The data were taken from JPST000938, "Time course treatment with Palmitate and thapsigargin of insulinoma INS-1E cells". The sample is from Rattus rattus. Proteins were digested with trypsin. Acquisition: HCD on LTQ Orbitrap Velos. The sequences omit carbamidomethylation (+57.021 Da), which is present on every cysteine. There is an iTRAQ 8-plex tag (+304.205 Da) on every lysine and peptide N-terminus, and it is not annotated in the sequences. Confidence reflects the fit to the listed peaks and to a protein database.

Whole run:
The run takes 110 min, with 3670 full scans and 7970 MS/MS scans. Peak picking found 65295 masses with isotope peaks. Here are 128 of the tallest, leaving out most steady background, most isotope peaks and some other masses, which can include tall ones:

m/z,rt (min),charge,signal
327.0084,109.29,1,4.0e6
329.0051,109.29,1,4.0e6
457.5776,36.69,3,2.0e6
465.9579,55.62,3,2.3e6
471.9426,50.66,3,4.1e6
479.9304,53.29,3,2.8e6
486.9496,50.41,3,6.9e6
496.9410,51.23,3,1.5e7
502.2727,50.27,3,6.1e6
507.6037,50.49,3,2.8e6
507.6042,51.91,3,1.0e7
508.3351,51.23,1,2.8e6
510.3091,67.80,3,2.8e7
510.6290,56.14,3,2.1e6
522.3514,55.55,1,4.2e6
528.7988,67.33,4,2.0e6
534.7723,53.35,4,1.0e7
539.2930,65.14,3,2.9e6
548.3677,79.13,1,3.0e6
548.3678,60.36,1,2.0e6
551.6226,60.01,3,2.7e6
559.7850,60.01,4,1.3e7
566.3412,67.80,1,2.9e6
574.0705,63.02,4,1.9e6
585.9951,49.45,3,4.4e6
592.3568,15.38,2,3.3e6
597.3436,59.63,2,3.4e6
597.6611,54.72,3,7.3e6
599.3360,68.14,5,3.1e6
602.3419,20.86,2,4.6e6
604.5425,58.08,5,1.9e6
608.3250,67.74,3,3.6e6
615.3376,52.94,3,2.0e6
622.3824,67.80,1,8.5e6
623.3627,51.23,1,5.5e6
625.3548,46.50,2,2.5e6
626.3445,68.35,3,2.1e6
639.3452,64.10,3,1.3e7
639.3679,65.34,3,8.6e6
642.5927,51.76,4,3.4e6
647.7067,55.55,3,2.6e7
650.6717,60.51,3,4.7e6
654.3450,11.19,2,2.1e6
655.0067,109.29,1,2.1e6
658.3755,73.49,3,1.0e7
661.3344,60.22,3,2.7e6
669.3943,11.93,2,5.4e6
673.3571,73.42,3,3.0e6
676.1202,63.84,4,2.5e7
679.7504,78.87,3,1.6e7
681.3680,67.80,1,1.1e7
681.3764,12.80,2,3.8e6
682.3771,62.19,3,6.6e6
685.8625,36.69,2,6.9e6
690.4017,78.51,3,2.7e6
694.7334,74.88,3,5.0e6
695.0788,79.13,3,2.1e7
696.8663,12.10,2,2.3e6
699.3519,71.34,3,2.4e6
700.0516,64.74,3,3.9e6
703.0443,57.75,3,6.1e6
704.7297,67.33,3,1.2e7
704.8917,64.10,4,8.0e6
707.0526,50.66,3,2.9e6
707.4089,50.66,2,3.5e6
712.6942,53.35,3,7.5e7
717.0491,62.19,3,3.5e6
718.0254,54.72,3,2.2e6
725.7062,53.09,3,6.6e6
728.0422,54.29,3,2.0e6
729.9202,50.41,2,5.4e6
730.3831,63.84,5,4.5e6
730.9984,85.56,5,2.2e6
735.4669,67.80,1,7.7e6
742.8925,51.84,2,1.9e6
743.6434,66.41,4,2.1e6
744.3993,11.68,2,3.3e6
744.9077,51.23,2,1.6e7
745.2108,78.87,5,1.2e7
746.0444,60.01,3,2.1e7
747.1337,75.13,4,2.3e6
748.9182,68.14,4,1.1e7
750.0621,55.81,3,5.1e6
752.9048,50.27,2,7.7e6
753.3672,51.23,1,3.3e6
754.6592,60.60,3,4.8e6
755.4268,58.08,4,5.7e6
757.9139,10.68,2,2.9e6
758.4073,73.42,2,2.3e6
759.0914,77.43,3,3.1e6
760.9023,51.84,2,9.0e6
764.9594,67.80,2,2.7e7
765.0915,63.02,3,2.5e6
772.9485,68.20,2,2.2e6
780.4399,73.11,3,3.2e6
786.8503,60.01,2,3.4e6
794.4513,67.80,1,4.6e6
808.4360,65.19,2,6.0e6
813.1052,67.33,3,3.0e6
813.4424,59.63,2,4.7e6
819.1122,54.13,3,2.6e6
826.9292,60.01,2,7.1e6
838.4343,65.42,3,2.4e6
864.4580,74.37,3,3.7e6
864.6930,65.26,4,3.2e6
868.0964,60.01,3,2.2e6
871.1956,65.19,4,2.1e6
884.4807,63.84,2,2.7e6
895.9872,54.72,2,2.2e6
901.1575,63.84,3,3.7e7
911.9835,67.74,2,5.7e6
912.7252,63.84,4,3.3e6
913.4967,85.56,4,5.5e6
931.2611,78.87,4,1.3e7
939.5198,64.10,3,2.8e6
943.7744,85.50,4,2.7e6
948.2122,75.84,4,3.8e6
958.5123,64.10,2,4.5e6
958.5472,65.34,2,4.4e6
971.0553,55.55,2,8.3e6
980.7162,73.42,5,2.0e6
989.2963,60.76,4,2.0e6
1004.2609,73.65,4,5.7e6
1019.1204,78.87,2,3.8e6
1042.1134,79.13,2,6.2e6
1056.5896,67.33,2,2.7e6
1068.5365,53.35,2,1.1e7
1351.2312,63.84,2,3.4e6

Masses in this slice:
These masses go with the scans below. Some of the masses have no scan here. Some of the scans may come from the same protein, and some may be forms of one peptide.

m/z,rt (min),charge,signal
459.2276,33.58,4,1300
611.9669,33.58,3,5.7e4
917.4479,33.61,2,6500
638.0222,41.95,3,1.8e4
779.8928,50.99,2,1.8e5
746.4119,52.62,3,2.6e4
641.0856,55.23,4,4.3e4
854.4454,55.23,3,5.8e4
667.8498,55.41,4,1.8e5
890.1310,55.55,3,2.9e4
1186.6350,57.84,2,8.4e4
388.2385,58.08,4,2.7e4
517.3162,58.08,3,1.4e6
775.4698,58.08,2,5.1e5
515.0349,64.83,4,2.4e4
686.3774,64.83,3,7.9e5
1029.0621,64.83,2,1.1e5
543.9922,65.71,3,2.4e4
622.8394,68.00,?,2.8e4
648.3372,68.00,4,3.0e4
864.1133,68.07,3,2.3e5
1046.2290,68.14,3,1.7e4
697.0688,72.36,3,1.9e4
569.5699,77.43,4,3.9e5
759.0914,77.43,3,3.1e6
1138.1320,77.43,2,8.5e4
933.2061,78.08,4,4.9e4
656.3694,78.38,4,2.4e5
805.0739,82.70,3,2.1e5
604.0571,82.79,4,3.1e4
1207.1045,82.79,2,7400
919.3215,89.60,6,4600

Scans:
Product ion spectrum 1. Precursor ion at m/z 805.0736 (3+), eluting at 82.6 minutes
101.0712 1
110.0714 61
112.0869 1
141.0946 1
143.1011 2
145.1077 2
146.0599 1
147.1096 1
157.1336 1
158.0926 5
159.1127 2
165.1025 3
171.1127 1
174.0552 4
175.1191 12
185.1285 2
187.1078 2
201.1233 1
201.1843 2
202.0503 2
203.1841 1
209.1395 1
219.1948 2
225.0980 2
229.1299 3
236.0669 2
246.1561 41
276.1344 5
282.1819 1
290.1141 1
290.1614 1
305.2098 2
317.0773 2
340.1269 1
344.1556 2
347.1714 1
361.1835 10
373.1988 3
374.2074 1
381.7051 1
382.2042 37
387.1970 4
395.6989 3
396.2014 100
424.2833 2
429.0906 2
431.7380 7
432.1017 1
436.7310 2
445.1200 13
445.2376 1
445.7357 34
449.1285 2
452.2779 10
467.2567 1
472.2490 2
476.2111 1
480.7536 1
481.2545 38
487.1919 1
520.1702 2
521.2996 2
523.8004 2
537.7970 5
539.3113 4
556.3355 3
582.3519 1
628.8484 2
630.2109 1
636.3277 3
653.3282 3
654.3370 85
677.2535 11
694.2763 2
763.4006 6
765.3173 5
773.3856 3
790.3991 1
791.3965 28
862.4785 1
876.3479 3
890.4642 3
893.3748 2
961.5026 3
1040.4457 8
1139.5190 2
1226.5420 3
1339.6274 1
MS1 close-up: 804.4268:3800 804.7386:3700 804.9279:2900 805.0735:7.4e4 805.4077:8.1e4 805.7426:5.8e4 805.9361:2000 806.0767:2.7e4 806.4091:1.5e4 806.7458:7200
Peak annotations: y1 +R 175.1191, y2 +A 246.1561, y3 +D 361.1835, y4 +D 476.2111, y5 +W[Dioxidation] 694.2763, y6 +A 765.3173, y7 +Q 893.3748, y8 +F 1040.4457, y9 +V 1139.5190, y10 +S 1226.5420, y11 +L 1339.6274, b1 +F 452.2779, b2 +S 539.3113, b3 +D 654.3370, b4 +H 791.3965, b4++ 396.2014, b5 +V 890.4642, b5++ 445.7357, b6 +A 961.5026, b6++ 481.2545, b7++ +L 537.7970, y1-NH3 158.0926, y2-NH3 229.1299, y3-NH3 344.1556, y5-NH3 677.2535, y7-NH3 876.3479, b2-H2O 521.2996, b3-H2O 636.3277, b4-H2O 773.3856, b4-H2O++ 387.1970, b5-H2O++ 436.7310, b6-H2O++ 472.2490, b9-H2O++ 628.8484, a1 424.2833, a4 763.4006, a5 862.4785, internal AL-CO 157.1336, internal SV-CO 159.1127, internal VA 171.1127, internal AL 185.1285, internal SV 187.1078, internal LS 201.1233, internal FQ 276.1344, internal AW[Dioxidation] 290.1141, internal SDH 340.1269, internal FQA 347.1714, internal W[Dioxidation]DD 449.1285, internal AW[Dioxidation]DD 520.1702, Imm-Q 101.0712, Imm-H 110.0714, Imm-R-NH3 112.0869, whole tag 305.2098
Suggested sequence: FSDHVALLSVFQAW[Dioxidation]DDAR - high

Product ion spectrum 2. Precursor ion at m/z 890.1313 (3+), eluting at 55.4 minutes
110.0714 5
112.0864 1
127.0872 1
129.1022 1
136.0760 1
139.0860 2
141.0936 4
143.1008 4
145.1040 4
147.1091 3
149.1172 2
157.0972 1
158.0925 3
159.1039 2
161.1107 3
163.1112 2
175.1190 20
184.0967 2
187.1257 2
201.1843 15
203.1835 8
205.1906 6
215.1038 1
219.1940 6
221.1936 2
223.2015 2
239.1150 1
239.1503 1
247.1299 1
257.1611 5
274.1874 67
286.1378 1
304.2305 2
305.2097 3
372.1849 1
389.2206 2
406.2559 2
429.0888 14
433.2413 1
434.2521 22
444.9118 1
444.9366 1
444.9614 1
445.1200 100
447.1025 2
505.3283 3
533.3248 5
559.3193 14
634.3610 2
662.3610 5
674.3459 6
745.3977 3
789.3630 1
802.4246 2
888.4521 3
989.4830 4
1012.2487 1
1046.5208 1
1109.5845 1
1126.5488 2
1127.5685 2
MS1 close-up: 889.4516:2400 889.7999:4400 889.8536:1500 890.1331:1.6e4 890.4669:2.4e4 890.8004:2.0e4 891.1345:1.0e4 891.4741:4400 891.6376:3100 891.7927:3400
Peak annotations: y1 +R 175.1190, y2 +V 274.1874, y3 +D 389.2206, y5 +GL 559.3193, y6 +D 674.3459, y7 +D 789.3630, y8 +V 888.4521, y9 +T 989.4830, y10 +H 1126.5488, b1 +E 434.2521, b2 +V 533.3248, b3 +E 662.3610, y1-NH3 158.0925, y2-NH3 257.1611, y3-NH3 372.1849, y17-NH3++ 1109.5845, b4-CH4SO 745.3977, b5-CH4SO 802.4246, b13-H2O++ 1046.5208, a1 406.2559, a2 505.3283, a3 634.3610, internal VD 215.1038, internal HT 239.1150, internal DGL 286.1378, Imm-H 110.0714, Imm-R-NH3 112.0864, whole tag 305.2097, y10 M+1 1127.5685
Suggested sequence: EVEM[Oxidation]GPFKHTVDDGLDVR - very high

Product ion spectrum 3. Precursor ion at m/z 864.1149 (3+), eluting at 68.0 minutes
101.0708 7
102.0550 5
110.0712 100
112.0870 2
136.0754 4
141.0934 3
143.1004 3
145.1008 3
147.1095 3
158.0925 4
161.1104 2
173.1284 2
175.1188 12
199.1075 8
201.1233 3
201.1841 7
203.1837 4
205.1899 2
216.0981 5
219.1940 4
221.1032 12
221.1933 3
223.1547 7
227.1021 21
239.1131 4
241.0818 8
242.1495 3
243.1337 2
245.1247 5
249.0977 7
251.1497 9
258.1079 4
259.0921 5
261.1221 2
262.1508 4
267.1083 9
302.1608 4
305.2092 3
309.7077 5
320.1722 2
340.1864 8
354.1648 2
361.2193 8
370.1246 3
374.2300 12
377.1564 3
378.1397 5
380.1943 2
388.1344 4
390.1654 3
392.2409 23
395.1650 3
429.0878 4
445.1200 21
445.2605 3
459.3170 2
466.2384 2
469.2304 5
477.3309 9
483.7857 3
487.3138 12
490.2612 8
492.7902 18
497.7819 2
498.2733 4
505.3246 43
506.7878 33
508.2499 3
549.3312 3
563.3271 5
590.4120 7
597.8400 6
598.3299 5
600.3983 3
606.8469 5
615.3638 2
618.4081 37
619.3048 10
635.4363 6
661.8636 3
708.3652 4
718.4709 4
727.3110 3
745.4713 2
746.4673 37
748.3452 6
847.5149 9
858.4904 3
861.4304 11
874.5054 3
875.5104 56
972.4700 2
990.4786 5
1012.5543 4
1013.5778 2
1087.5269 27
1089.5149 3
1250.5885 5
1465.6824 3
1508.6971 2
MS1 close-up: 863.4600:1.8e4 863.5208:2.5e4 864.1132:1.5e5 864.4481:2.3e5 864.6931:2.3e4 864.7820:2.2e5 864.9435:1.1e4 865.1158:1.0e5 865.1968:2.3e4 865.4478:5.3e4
Peak annotations: y1 +R 175.1188, y2 +S 262.1508, y3 +V 361.2193, y4 +E 490.2612, y5 +E 619.3048, y6 +E 748.3452, y7 +I 861.4304, y8 +E 990.4786, y9 +P 1087.5269, y10 +Y 1250.5885, y12 +SQ 1465.6824, b1 +S 392.2409, b2 +L 505.3246, b3 +L 618.4081, b4 +Q 746.4673, b5 +E 875.5104, b6++ +H 506.7878, b7++ +L 563.3271, b8++ +S 606.8469, y1-NH3 158.0925, y2-NH3 245.1247, y8-H2O 972.4700, b2-H2O 487.3138, b3-H2O 600.3983, b5-NH3 858.4904, b6-H2O++ 497.7819, b6-NH3++ 498.2733, b8-H2O++ 597.8400, b8-NH3++ 598.3299, b9-H2O++ 661.8636, a2 477.3309, a3 590.4120, a4 718.4709, a5 847.5149, internal LS-CO 173.1284, internal PE-CO 199.1075, internal LS 201.1233, internal SQ 216.0981, internal HL-CO 223.1547, internal PE 227.1021, internal EH-CO 239.1131, internal EE-H2O 241.0818, internal LQ 242.1495, internal EI 243.1337, internal EH-H2O 249.0977, internal HL 251.1497, internal QE 258.1079, internal EE 259.0921, internal YP 261.1221, internal EH 267.1083, internal PEI 340.1864, internal EEE-H2O 370.1246, internal QEH-H2O 377.1564, internal EHL 380.1943, internal EEE 388.1344, internal YPE 390.1654, internal QEH 395.1650, internal HLSQ 466.2384, internal PEIE 469.2304, internal LQEH 508.2499, internal PEIEEE 727.3110, Imm-Q 101.0708, Imm-E 102.0550, Imm-H 110.0712, Imm-R-NH3 112.0870, Imm-Y 136.0754, whole tag 305.2092
Suggested sequence: SLLQEHLSQYPEIEEEVSR - very high

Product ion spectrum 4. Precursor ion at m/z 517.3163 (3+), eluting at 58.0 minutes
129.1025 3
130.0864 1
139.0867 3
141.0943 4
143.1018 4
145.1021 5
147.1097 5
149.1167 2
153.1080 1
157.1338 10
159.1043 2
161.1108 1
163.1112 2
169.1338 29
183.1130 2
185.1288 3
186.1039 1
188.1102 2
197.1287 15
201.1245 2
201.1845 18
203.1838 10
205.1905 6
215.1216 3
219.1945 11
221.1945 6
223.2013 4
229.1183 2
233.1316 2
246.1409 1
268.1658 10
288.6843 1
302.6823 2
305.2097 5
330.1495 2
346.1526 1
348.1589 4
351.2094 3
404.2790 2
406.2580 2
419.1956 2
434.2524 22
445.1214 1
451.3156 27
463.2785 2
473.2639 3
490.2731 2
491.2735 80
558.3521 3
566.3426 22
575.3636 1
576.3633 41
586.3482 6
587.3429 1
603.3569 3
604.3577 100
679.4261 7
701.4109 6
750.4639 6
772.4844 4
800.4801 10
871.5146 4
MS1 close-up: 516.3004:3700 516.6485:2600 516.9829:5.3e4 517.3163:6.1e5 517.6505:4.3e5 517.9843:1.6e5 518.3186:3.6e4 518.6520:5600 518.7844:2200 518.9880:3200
Peak annotations: y1 +K 451.3156, y2 +D 566.3426, y3 +L 679.4261, y4 +A 750.4639, b1 +E 434.2524, b2 +G 491.2735, b3 +L 604.3577, b4 +P 701.4109, b5 +V 800.4801, b6 +A 871.5146, b2-H2O 473.2639, b3-H2O 586.3482, a1 406.2580, a2 463.2785, a3 576.3633, a5 772.4844, internal AL-CO 157.1338, internal PV-CO 169.1338, internal AL 185.1288, internal PV 197.1287, internal LD-CO 201.1245, internal LD 229.1183, internal GLP 268.1658, whole tag 305.2097, b3-H2O M+1 587.3429
Suggested sequence: EGLPVALDK - very high

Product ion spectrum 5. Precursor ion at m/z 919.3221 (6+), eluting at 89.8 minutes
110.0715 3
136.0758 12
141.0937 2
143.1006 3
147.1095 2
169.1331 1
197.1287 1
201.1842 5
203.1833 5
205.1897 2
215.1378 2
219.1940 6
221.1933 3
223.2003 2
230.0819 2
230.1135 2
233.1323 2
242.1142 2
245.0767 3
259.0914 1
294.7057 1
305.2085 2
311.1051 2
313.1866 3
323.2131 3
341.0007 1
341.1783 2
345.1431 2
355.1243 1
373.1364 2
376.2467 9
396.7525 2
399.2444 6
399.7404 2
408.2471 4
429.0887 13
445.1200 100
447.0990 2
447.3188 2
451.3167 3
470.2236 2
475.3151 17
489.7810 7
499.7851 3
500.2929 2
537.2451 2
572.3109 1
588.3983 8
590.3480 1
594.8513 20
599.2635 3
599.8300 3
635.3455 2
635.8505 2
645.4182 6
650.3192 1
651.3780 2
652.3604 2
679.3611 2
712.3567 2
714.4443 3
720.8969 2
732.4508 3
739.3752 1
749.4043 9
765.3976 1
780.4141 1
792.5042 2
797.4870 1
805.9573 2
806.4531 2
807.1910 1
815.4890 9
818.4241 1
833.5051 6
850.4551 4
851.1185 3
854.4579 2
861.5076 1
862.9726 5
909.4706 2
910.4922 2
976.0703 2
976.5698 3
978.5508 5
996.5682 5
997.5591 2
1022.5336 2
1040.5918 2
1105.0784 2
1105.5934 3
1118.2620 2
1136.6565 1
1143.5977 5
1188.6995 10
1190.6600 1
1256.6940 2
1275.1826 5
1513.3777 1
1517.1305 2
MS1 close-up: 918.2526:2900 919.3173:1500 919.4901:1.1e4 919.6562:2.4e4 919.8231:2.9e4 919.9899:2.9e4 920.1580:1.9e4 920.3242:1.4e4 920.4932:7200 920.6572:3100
Peak annotations: nothing assigned
Suggested sequence: unidentified

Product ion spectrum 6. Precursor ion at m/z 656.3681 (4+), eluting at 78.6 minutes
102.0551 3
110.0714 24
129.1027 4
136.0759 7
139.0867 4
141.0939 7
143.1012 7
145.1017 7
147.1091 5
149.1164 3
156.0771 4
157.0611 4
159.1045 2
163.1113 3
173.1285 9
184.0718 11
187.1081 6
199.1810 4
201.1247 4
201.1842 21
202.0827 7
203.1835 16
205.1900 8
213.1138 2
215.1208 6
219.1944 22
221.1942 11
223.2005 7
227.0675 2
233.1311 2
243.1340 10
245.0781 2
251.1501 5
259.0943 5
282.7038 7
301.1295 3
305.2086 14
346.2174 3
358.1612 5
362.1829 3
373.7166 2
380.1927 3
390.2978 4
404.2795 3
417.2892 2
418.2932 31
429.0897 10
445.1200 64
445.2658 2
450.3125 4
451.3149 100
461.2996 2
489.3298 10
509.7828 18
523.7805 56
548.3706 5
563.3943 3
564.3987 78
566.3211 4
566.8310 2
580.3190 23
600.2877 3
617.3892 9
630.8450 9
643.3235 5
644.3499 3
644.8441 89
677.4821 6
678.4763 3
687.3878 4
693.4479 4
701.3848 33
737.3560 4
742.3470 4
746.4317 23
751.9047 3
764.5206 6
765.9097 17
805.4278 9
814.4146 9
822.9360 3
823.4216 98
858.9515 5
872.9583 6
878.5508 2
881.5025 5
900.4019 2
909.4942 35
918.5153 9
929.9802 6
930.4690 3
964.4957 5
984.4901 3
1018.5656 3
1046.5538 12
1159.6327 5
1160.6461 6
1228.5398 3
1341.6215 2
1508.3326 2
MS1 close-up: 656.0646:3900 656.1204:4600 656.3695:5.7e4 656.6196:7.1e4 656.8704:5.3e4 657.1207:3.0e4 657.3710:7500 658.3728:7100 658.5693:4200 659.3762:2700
Peak annotations: y1 +K 451.3149, y2 +L 564.3987, y2++ 282.7038, y3 +L 677.4821, y4 +S 764.5206, y5 +N 878.5508, b1 +I 418.2932, b2 +A 489.3298, b3 +Q 617.3892, b4 +E 746.4317, b5 +Y 909.4942, b6 +H 1046.5538, b6++ 523.7805, b7 +L 1159.6327, b7++ 580.3190, b8++ +E 644.8441, b9++ +L 701.3848, b10++ +E 765.9097, b11++ +D 823.4216, b12++ +V 872.9583, b13++ +N 929.9802, b11-H2O++ 814.4146, b14-H2O++ 964.4957, a1 390.2978, a5 881.5025, a6 1018.5656, internal SL-CO 173.1285, internal NS-H2O 184.0718, internal SL 201.1247, internal NS 202.0827, internal ED-H2O 227.0675, internal LE 243.1340, internal ED 245.0781, internal HL 251.1501, internal YH 301.1295, internal LED 358.1612, internal HLE-H2O 362.1829, internal HLE 380.1927, Imm-E 102.0551, Imm-H 110.0714, Imm-Y 136.0759, whole tag 305.2086, y3 M+1 678.4763, b13++ M+1 930.4690, b7 M+1 1160.6461
Suggested sequence: IAQEYHLELEDVNSLLK - very high

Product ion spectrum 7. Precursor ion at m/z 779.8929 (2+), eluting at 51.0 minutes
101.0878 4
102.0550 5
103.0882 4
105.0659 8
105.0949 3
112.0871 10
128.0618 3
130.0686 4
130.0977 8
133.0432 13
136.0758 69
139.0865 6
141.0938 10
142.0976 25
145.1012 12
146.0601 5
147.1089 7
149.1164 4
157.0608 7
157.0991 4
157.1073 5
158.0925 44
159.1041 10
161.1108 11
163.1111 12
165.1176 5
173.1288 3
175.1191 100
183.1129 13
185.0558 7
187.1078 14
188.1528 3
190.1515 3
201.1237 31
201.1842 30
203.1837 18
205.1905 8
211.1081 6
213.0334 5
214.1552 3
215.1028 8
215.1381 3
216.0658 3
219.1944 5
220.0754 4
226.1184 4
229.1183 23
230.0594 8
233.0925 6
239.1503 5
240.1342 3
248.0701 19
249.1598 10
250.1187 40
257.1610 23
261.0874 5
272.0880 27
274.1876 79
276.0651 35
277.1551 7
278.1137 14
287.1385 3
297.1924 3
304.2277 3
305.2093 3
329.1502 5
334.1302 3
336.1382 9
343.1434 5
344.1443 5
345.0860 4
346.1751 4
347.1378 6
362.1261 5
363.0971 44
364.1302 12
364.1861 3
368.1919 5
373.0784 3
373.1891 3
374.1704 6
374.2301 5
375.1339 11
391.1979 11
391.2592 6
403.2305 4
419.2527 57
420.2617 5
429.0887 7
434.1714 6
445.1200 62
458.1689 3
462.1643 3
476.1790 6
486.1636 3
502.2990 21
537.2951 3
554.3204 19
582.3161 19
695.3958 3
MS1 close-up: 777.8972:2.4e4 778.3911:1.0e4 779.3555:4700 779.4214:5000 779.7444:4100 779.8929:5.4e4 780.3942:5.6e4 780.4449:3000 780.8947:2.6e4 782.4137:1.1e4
Peak annotations: y1 +R 175.1191, y2 +V 274.1876, y3 +E 403.2305, y4 +V 502.2990, b1 +N 419.2527, b2 +Y 582.3161, y1-H2O 157.1073, y1-NH3 158.0925, y2-NH3 257.1610, a1 391.2592, a2 554.3204, internal DVE 344.1443, internal SCD-H2O 345.0860, internal YLS-H2O 346.1751, internal SCD 363.0971, internal YLS 364.1861, internal CDV 375.1339, internal SCDV 462.1643, internal LSCD 476.1790, Imm-E 102.0550, Imm-R-NH3 112.0871, Imm-C(cam) 133.0432, Imm-Y 136.0758, whole tag 305.2093, b1 M+1 420.2617
Suggested sequence: NYLSCDVEVR - very high

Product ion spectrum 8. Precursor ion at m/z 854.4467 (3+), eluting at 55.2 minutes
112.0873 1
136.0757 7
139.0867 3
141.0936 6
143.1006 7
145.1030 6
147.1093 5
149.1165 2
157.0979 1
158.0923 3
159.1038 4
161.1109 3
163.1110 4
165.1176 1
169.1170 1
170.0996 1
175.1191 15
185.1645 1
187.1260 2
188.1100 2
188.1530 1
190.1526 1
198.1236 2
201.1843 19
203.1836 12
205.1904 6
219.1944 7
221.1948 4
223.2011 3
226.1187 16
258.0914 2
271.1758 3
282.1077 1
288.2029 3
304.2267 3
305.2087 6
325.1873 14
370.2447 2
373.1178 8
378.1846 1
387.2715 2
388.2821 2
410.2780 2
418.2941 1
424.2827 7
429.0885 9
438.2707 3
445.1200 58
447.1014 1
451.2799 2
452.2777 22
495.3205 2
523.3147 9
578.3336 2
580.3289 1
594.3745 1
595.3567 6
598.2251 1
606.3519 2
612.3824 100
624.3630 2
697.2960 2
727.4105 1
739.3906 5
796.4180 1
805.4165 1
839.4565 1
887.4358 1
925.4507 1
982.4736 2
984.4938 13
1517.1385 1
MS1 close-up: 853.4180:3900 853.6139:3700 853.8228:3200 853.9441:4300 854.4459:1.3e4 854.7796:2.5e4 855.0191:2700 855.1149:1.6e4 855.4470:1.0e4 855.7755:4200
Peak annotations: y1 +R 175.1191, y2 +I 288.2029, y3 +V 387.2715, y5 +PQ 612.3824, y6 +D 727.4105, y7 +C 887.4358, y8 +P 984.4938, b1 +F 452.2777, b2 +A 523.3147, b3 +T 624.3630, b4 +D 739.3906, b5 +G 796.4180, b6 +E 925.4507, b7 +G 982.4736, y1-NH3 158.0923, y2-NH3 271.1758, y3-NH3 370.2447, y5-NH3 595.3567, b3-H2O 606.3519, a1 424.2827, a2 495.3205, internal PQ-CO 198.1236, internal PQ 226.1187, internal PC 258.0914, internal PQV 325.1873, internal PCD 373.1178, internal PQVI 438.2707, internal PCDPQ 598.2251, internal PCDPQV 697.2960, internal KPCD 805.4165, Imm-R-NH3 112.0873, Imm-Y 136.0757, whole tag 305.2087
Suggested sequence: FATDGEGYKPCDPQVIR - very high

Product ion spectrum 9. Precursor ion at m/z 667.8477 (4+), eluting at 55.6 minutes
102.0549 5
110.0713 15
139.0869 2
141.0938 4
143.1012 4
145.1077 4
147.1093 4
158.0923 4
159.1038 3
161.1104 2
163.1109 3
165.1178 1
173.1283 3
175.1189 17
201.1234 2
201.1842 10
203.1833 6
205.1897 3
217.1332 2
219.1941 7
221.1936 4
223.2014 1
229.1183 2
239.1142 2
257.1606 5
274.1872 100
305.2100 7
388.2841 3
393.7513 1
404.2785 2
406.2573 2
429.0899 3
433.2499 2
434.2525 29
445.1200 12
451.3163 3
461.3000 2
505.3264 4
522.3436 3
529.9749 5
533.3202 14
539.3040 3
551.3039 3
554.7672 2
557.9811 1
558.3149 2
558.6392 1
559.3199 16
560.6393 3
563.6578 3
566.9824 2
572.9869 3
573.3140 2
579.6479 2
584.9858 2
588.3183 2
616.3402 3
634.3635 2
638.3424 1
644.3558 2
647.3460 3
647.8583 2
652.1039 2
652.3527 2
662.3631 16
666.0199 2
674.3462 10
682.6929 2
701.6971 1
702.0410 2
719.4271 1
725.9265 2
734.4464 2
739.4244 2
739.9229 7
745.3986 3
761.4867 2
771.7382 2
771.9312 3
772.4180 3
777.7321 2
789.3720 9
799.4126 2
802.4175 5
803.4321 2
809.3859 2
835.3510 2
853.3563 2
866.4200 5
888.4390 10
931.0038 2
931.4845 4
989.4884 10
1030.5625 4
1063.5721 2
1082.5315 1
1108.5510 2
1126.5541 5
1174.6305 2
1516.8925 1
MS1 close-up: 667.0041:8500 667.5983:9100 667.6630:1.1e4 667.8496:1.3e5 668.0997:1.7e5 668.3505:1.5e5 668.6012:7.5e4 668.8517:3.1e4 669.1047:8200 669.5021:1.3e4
Same neutral mass as scan 2, in a different charge state and at about the same time. Recurring here: scan 2's y1, y2, y5, y6, y7, y8, y9 and y10.
Peak annotations: y1 +R 175.1189, y2 +V 274.1872, y5 +GLD 559.3199, y6 +D 674.3462, y7 +D 789.3720, y8 +V 888.4390, y9 +T 989.4884, y10 +H 1126.5541, b1 +E 434.2525, b2 +V 533.3202, b3 +E 662.3631, b5 +M[Oxidation]G 866.4200, b8++ +PFK 771.9312, b9+++ +H 560.6393, y1-NH3 158.0923, y2-NH3 257.1606, y10-H2O 1108.5510, y10-H2O++ 554.7672, b3-H2O 644.3558, b4-CH4SO 745.3986, b5-CH4SO 802.4175, a1 406.2573, a2 505.3264, a3 634.3635, internal TV-CO 173.1283, internal TV 201.1234, internal VE 229.1183, internal HT 239.1142, internal GPFK 734.4464, Imm-E 102.0549, Imm-H 110.0713, whole tag 305.2100, b5-CH4SO M+1 803.4321
Suggested sequence: EVEM[Oxidation]GPFKHTVDDGLDVR - very high

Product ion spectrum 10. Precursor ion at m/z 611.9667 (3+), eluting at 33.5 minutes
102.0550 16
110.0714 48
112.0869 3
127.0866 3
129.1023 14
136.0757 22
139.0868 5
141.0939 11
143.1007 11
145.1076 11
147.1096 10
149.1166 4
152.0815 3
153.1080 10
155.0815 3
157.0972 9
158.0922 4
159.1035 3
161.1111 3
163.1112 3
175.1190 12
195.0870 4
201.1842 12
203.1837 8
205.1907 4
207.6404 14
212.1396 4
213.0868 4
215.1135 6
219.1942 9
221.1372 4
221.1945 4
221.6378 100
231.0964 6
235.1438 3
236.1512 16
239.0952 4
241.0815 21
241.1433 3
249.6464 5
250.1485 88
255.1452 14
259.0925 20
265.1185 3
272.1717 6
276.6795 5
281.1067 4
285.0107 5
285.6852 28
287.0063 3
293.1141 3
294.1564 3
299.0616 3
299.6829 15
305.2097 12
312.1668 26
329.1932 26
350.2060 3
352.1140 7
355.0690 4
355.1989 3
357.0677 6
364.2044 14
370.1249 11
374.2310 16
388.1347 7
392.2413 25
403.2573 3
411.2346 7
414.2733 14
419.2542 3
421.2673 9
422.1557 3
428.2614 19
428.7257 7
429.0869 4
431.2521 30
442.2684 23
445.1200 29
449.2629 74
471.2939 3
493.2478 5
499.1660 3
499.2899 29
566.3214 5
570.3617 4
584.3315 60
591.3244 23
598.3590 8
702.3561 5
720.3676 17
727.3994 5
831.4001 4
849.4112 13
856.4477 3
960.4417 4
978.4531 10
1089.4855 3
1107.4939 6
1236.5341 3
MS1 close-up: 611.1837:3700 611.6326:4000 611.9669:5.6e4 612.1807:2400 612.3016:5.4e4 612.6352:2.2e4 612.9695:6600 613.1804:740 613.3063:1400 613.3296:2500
Peak annotations: y1 +R 175.1190, y2 +P 272.1717, y3 +G 329.1932, y4 +V 428.2614, y5 +Y 591.3244, y6 +E 720.3676, y7 +E 849.4112, y8 +E 978.4531, y9 +E 1107.4939, y10 +E 1236.5341, b1 +H 442.2684, b1++ 221.6378, b2 +G 499.2899, b2++ 250.1485, b3 +V 598.3590, b3++ 299.6829, b4 +E 727.3994, b4++ 364.2044, b5 +E 856.4477, b5++ 428.7257, b6++ +E 493.2478, y1-NH3 158.0922, y2-NH3 255.1452, y3-NH3 312.1668, y4-NH3 411.2346, y6-H2O 702.3561, y7-H2O 831.4001, y8-H2O 960.4417, y9-H2O 1089.4855, b2-H2O++ 241.1433, b4-H2O++ 355.1989, a1 414.2733, a2 471.2939, a3 570.3617, internal GP-CO 127.0866, internal GV-CO 129.1023, internal GP 155.0815, internal GV 157.0972, internal EE-CO 231.0964, internal EE-H2O 241.0815, internal EE 259.0925, internal EY-CO 265.1185, internal EY 293.1141, internal EEE-H2O 370.1249, internal EEE 388.1347, internal EEY 422.1557, Imm-E 102.0550, Imm-H 110.0714, Imm-R-NH3 112.0869, Imm-Y 136.0757, whole tag 305.2097
Suggested sequence: HGVEEEEEYVGPR - very high

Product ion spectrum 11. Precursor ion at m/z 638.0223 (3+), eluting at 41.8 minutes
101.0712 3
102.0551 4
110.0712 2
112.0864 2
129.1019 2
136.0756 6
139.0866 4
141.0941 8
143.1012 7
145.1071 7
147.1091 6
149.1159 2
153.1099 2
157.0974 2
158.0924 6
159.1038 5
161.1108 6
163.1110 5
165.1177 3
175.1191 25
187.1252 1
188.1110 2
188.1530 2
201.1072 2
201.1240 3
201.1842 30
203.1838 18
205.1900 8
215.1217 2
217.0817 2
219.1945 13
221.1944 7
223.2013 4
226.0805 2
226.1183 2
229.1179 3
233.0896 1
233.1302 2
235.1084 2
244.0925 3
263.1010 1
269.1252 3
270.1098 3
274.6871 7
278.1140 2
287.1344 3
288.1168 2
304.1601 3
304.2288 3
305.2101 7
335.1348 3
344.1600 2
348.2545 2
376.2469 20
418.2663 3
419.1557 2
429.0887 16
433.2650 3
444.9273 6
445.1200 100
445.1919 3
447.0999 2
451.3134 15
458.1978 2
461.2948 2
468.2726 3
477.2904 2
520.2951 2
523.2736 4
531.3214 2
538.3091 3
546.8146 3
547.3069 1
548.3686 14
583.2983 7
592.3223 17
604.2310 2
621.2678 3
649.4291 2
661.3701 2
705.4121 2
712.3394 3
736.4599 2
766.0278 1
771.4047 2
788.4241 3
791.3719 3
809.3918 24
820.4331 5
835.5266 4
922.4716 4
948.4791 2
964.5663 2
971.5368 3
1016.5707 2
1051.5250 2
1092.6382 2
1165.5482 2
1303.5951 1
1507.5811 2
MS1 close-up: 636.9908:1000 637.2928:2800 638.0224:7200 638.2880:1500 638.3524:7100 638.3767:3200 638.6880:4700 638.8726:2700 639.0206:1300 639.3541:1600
Peak annotations: y1 +R 175.1191, y2 +E 304.1601, y3 +K 736.4599, y4 +V 835.5266, y4++ 418.2663, y5 +E 964.5663, y6 +Q 1092.6382, y6++ 546.8146, b1 +A 376.2469, b2 +T 477.2904, b3 +D 592.3223, b4 +L 705.4121, b5 +D 820.4331, b6 +Q 948.4791, y1-NH3 158.0924, y2-NH3 287.1344, y6-NH3++ 538.3091, a1 348.2545, Imm-Q 101.0712, Imm-E 102.0551, Imm-R-NH3 112.0864, whole tag 305.2101, y6++ M+1 547.3069
Suggested sequence: ATDLDQEVKER - very high

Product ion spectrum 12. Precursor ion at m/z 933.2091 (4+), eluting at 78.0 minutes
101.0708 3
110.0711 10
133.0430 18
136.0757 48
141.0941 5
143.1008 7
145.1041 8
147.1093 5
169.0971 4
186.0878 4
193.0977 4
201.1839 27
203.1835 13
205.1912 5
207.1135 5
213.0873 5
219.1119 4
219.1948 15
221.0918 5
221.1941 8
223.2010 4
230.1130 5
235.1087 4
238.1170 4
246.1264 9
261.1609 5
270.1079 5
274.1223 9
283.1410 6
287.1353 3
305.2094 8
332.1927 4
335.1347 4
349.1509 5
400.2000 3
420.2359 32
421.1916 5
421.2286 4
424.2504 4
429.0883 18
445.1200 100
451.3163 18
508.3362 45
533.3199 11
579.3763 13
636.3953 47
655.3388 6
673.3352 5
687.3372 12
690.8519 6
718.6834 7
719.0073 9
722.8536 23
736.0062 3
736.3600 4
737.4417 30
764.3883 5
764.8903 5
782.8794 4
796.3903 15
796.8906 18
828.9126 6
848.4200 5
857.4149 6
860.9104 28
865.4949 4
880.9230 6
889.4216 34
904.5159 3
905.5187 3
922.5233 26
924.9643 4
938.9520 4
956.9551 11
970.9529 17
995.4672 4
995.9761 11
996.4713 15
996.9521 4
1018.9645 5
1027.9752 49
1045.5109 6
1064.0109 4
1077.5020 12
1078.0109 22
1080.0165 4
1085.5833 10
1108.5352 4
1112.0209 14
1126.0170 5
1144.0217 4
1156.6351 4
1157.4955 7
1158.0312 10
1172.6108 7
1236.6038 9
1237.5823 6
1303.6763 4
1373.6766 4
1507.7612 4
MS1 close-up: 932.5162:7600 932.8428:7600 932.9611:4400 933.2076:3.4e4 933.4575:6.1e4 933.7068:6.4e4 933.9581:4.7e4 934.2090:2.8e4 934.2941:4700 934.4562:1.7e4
Peak annotations: y1 +K 451.3163, y2 +G 508.3362, y3 +A 579.3763, y4 +G 636.3953, y5 +T 737.4417, y6 +Q 865.4949, y7 +G 922.5233, y8 +Y 1085.5833, y9 +A 1156.6351, y10 +F 1303.6763, b1 +D 420.2359, b2 +I 533.3199, b5 +GEE 848.4200, b6 +M[Oxidation] 995.4672, b7 +L 1108.5352, b8 +Q 1236.6038, b9 +H 1373.6766, b9++ 687.3372, b10++ +A 722.8536, b11++ +F 796.3903, b12++ +E 860.9104, b13++ +G 889.4216, b14++ +Y 970.9529, b15++ +N 1027.9752, b16++ +V 1077.5020, b17++ +C 1157.4955, y6-H2O++ 424.2504, y7-H2O 904.5159, b8-CH4SO 1172.6108, b13-NH3++ 880.9230, b15-H2O++ 1018.9645, internal GQ 186.0878, internal GY-CO 193.0977, internal AY-CO 207.1135, internal AF 219.1119, internal GY 221.0918, internal QT 230.1130, internal AY 235.1087, internal CI-CO 246.1264, internal IF 261.1609, internal CI 274.1223, internal GQT 287.1353, internal IFA 332.1927, internal GYN 335.1347, internal YGQ 349.1509, internal CIF 421.1916, Imm-Q 101.0708, Imm-H 110.0711, Imm-C(cam) 133.0430, Imm-Y 136.0757, whole tag 305.2094, b11++ M+1 796.8906, y7-H2O M+1 905.5187, b16++ M+1 1078.0109
Suggested sequence: DIGEEM[Oxidation]LQHAFEGYNVCIFAYGQTGAGK - very high

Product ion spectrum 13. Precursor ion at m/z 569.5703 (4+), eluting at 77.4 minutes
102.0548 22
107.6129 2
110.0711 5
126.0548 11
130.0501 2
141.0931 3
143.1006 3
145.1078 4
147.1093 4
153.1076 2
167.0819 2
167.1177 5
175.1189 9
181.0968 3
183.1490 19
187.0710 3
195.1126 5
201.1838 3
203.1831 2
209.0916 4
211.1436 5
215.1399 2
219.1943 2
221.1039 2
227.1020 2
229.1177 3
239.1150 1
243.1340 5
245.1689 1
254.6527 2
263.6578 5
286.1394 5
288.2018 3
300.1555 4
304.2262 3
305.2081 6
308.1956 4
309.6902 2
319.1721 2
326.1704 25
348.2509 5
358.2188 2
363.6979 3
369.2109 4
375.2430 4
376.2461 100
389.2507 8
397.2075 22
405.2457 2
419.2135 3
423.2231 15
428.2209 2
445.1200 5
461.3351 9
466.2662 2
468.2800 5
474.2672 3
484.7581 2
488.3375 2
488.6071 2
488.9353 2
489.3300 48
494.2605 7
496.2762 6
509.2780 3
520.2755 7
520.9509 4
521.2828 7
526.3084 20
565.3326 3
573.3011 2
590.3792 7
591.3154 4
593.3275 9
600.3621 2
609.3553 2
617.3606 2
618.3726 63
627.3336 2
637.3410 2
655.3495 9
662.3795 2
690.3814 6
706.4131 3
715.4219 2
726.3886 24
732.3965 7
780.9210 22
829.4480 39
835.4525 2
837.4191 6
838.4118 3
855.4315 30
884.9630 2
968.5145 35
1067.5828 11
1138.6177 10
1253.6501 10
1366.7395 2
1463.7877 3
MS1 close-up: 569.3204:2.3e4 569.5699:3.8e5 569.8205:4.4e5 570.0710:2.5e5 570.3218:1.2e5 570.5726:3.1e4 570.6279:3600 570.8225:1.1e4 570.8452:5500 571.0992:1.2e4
Peak annotations: y1 +R 175.1189, y2 +L 288.2018, y3 +T 389.2507, y4 +H 526.3084, y4++ 263.6578, y5 +E 655.3495, y6 +A 726.3886, y6++ 363.6979, y7 +E 855.4315, y7++ 428.2209, y8 +I 968.5145, y8++ 484.7581, y9 +V 1067.5828, y10 +A 1138.6177, y11 +D 1253.6501, y11++ 627.3336, y12 +L 1366.7395, y13 +P 1463.7877, y13++ 732.3965, y14++ +P 780.9210, y14+++ 520.9509, y15++ +P 829.4480, b1 +A 376.2461, b2 +I 489.3300, b3 +E 618.3726, b4 +P 715.4219, y4-NH3 509.2780, y4-H2O++ 254.6527, y5-H2O 637.3410, y5-H2O++ 319.1721, y7-H2O 837.4191, y7-NH3 838.4118, y7-H2O++ 419.2135, y16-H2O++ 884.9630, b3-H2O 600.3621, a1 348.2509, a2 461.3351, a3 590.3792, internal PP-CO 167.1177, internal PL-CO 183.1490, internal DA 187.0710, internal PP 195.1126, internal EP-H2O 209.0916, internal PL 211.1436, internal TL 215.1399, internal HT-H2O 221.1039, internal EP 227.1020, internal LD 229.1177, internal HT 239.1150, internal IE 243.1340, internal DAV 286.1394, internal LDA 300.1555, internal PPL 308.1956, internal PLD 326.1704, internal PLDA 397.2075, internal PPPL 405.2457, internal PPLD 423.2231, internal PPLDA 494.2605, internal PLDAV 496.2762, internal PPPLD 520.2755, internal PPPLDA 591.3154, internal PPLDAV 593.3275, internal PLDAVI 609.3553, Imm-E 102.0548, Imm-H 110.0711, whole tag 305.2081, y14+++ M+1 521.2828
Suggested sequence: AIEPPPLDAVIEAEHTLR - very high

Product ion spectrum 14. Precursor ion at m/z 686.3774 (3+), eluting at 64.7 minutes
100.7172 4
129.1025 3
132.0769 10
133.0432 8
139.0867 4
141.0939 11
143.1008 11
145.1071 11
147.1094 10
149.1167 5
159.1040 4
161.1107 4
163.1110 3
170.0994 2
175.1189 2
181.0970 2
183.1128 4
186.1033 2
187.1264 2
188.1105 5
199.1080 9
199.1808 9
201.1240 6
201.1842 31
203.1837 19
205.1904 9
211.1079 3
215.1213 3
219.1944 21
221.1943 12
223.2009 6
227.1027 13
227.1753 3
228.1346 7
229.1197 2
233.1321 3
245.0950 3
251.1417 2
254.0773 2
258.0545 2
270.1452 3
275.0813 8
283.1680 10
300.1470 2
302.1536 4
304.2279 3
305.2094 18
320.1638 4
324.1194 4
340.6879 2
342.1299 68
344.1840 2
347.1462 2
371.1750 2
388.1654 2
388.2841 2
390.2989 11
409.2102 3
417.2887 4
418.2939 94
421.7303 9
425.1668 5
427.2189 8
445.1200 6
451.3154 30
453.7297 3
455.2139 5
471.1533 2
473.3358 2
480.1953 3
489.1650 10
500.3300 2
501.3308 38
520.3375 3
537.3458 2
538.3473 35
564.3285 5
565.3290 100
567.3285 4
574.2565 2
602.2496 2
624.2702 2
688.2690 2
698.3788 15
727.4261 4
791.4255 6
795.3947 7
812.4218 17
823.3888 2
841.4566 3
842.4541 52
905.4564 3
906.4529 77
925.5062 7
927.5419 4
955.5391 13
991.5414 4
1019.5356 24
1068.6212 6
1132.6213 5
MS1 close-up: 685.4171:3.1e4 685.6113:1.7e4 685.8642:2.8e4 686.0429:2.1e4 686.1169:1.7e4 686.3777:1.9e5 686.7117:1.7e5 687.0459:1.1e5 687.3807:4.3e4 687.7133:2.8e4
Peak annotations: y1 +K 451.3154, y2 +S 538.3473, y3 +C 698.3788, y4 +N 812.4218, y5 +I 925.5062, b1 +I 418.2939, b2 +M[Oxidation] 565.3290, b4 +PE 791.4255, b5 +D 906.4529, b6 +I 1019.5356, b7 +I 1132.6213, y2-H2O 520.3375, y3-H2O++ 340.6879, y4-NH3 795.3947, b2-CH4SO 501.3308, b4-CH4SO 727.4261, b5-CH4SO 842.4541, b6-CH4SO 955.5391, b7-CH4SO 1068.6212, a1 390.2989, a6 991.5414, internal PE-CO 199.1080, internal II-CO 199.1808, internal DI-CO 201.1240, internal PE 227.1027, internal II 227.1753, internal IN 228.1346, internal DI 229.1197, internal M[Oxidation]P 245.0950, internal NC 275.0813, internal PED-H2O 324.1194, internal PED 342.1299, internal INC 388.1654, internal PEDI 455.2139, internal M[Oxidation]PED 489.1650, Imm-C(cam) 133.0432, whole tag 305.2094
Suggested sequence: IM[Oxidation]PEDIIINCSK - very high

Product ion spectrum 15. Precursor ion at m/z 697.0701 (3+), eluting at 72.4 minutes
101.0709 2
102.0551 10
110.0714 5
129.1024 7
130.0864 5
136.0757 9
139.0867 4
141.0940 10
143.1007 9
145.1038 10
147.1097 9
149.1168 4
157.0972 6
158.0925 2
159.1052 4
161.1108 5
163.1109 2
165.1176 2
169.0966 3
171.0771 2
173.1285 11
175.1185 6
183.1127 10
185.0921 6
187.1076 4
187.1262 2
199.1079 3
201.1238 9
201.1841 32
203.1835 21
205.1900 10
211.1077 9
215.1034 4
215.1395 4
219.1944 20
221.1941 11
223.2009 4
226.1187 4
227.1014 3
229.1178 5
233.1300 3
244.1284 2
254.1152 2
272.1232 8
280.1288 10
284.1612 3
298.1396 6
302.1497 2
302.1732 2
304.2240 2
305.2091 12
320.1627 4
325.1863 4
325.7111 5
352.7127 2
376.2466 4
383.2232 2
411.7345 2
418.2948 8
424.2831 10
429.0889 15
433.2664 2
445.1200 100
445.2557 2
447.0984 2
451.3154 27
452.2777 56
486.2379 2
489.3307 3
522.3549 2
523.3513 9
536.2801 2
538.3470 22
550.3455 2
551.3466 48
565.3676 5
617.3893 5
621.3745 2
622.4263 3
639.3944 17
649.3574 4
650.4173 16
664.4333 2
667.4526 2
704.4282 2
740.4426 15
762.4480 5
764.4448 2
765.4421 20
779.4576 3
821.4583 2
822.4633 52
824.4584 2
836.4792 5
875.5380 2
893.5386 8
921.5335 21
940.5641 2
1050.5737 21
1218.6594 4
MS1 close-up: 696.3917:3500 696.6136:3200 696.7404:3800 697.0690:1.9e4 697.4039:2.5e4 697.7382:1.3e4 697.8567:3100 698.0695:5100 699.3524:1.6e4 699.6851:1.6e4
Peak annotations: y1 +K 451.3154, y2 +S 538.3470, y3 +T 639.3944, y4 +T 740.4426, y6 +SI 940.5641, b1 +F 452.2777, b2 +V 551.3466, b3 +V 650.4173, b4 +D 765.4421, b5 +G 822.4633, b6 +V 921.5335, b7 +E 1050.5737, b9-H2O 1218.6594, a1 424.2831, a2 523.3513, a3 622.4263, a6 893.5386, internal VDG 272.1232, internal SIT-H2O 284.1612, internal SIT 302.1732, Imm-E 102.0551, whole tag 305.2091
Suggested sequence: FVVDGVEVSITTSK - very high

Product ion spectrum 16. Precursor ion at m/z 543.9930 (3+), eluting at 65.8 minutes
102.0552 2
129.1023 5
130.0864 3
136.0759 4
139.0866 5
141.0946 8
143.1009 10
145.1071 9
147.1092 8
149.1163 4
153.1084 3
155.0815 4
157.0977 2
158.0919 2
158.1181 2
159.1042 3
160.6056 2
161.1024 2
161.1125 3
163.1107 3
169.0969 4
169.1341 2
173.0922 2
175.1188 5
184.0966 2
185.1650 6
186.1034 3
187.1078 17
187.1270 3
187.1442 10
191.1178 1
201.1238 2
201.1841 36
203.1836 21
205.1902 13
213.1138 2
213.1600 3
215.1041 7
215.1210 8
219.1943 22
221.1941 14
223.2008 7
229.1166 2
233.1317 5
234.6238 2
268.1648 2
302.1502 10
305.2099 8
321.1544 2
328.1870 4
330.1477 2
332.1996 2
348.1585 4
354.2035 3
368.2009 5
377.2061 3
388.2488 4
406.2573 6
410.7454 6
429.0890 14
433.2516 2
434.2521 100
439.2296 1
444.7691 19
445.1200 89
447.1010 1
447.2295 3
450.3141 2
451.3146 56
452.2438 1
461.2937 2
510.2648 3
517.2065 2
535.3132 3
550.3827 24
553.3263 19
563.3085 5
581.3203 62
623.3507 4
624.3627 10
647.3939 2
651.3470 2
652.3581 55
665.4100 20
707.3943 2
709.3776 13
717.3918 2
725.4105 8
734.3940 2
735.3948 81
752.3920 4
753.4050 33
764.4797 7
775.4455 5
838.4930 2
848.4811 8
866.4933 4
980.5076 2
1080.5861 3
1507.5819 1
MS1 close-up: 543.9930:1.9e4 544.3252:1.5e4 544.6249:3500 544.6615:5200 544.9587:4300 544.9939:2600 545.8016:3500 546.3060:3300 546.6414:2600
Peak annotations: y1 +K 451.3146, y2 +V 550.3827, y3 +D 665.4100, y4 +V 764.4797, b1 +E 434.2521, b2 +F 581.3203, b3 +A 652.3581, b4 +T 753.4050, b5 +I 866.4933, b7 +VD 1080.5861, y3-H2O 647.3939, b2-H2O 563.3085, b4-H2O 735.3948, b5-H2O 848.4811, a1 406.2573, a2 553.3263, a3 624.3627, a4 725.4105, a5 838.4930, internal AT-H2O 155.0815, internal AT 173.0922, internal IV-CO 185.1650, internal VD-CO 187.1078, internal IV 213.1600, internal VD 215.1041, internal IVD 328.1870, Imm-E 102.0552, whole tag 305.2099
Suggested sequence: EFATIVDVK - very high

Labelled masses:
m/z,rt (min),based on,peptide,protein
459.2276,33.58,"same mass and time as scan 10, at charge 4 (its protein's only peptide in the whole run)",HGVEEEEEYVGPR,Bysl (rests on one peptide)
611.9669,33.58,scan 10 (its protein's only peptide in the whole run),HGVEEEEEYVGPR,Bysl (rests on one peptide)
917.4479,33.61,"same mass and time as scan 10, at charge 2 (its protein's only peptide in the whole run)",HGVEEEEEYVGPR,Bysl (rests on one peptide)
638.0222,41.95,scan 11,ATDLDQEVKER,Cand2
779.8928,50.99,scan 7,NYLSCDVEVR,Gpd2
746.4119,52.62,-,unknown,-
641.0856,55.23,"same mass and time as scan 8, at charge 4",FATDGEGYKPCDPQVIR,Sptbn1
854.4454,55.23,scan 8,FATDGEGYKPCDPQVIR,Sptbn1
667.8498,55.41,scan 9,EVEM[Oxidation]GPFKHTVDDGLDVR,Cand2
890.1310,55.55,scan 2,EVEM[Oxidation]GPFKHTVDDGLDVR,Cand2
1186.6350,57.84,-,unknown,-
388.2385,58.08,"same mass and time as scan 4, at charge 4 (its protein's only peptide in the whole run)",EGLPVALDK,Rtraf-ps2 (rests on one peptide)
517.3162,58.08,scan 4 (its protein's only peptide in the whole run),EGLPVALDK,Rtraf-ps2 (rests on one peptide)
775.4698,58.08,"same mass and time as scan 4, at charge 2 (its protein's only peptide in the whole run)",EGLPVALDK,Rtraf-ps2 (rests on one peptide)
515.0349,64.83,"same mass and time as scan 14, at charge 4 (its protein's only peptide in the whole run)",IM[Oxidation]PEDIIINCSK,Top1 (rests on one peptide)
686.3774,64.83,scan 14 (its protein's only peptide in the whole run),IM[Oxidation]PEDIIINCSK,Top1 (rests on one peptide)
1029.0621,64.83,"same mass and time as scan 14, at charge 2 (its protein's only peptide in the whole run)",IM[Oxidation]PEDIIINCSK,Top1 (rests on one peptide)
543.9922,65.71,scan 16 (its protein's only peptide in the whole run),EFATIVDVK,Txndc11 (rests on one peptide)
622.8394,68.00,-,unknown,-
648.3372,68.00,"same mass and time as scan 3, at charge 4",SLLQEHLSQYPEIEEEVSR,Ndufaf4
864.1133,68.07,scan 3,SLLQEHLSQYPEIEEEVSR,Ndufaf4
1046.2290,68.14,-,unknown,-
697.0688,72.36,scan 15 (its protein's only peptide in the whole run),FVVDGVEVSITTSK,Stk10 (rests on one peptide)
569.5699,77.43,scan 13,AIEPPPLDAVIEAEHTLR,Dhx9
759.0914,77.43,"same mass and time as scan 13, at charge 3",AIEPPPLDAVIEAEHTLR,Dhx9
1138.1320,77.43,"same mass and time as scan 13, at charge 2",AIEPPPLDAVIEAEHTLR,Dhx9
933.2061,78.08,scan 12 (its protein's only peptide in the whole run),DIGEEM[Oxidation]LQHAFEGYNVCIFAYGQTGAGK,Kif1a (rests on one peptide)
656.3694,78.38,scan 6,IAQEYHLELEDVNSLLK,Ndufaf4
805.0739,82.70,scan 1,FSDHVALLSVFQAW[Dioxidation]DDAR,Dhx9
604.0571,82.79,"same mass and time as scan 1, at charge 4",FSDHVALLSVFQAW[Dioxidation]DDAR,Dhx9
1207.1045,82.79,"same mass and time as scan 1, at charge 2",FSDHVALLSVFQAW[Dioxidation]DDAR,Dhx9
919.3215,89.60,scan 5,unknown,-

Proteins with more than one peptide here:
- Scans 1 and 13: 2 peptides of ATP-dependent RNA helicase A (Dhx9, A0A8I6ABZ7, Rattus norvegicus). These scans cover residues 823-840 and 915-932 of its 1392 residues.
- Scans 2, 9 and 11: 2 peptides of Cullin-associated NEDD8-dissociated protein 2 (Cand2, Q9R0L4, Rattus norvegicus). These scans cover residues 617-627 and 1107-1124 of its 1273 residues.
- Scans 3 and 6: 2 peptides of NADH dehydrogenase [ubiquinone] 1 alpha subcomplex assembly factor 4 (Ndufaf4, Q9NQR8, Rattus norvegicus). These scans cover residues 38-56 and 137-153 of its 174 residues.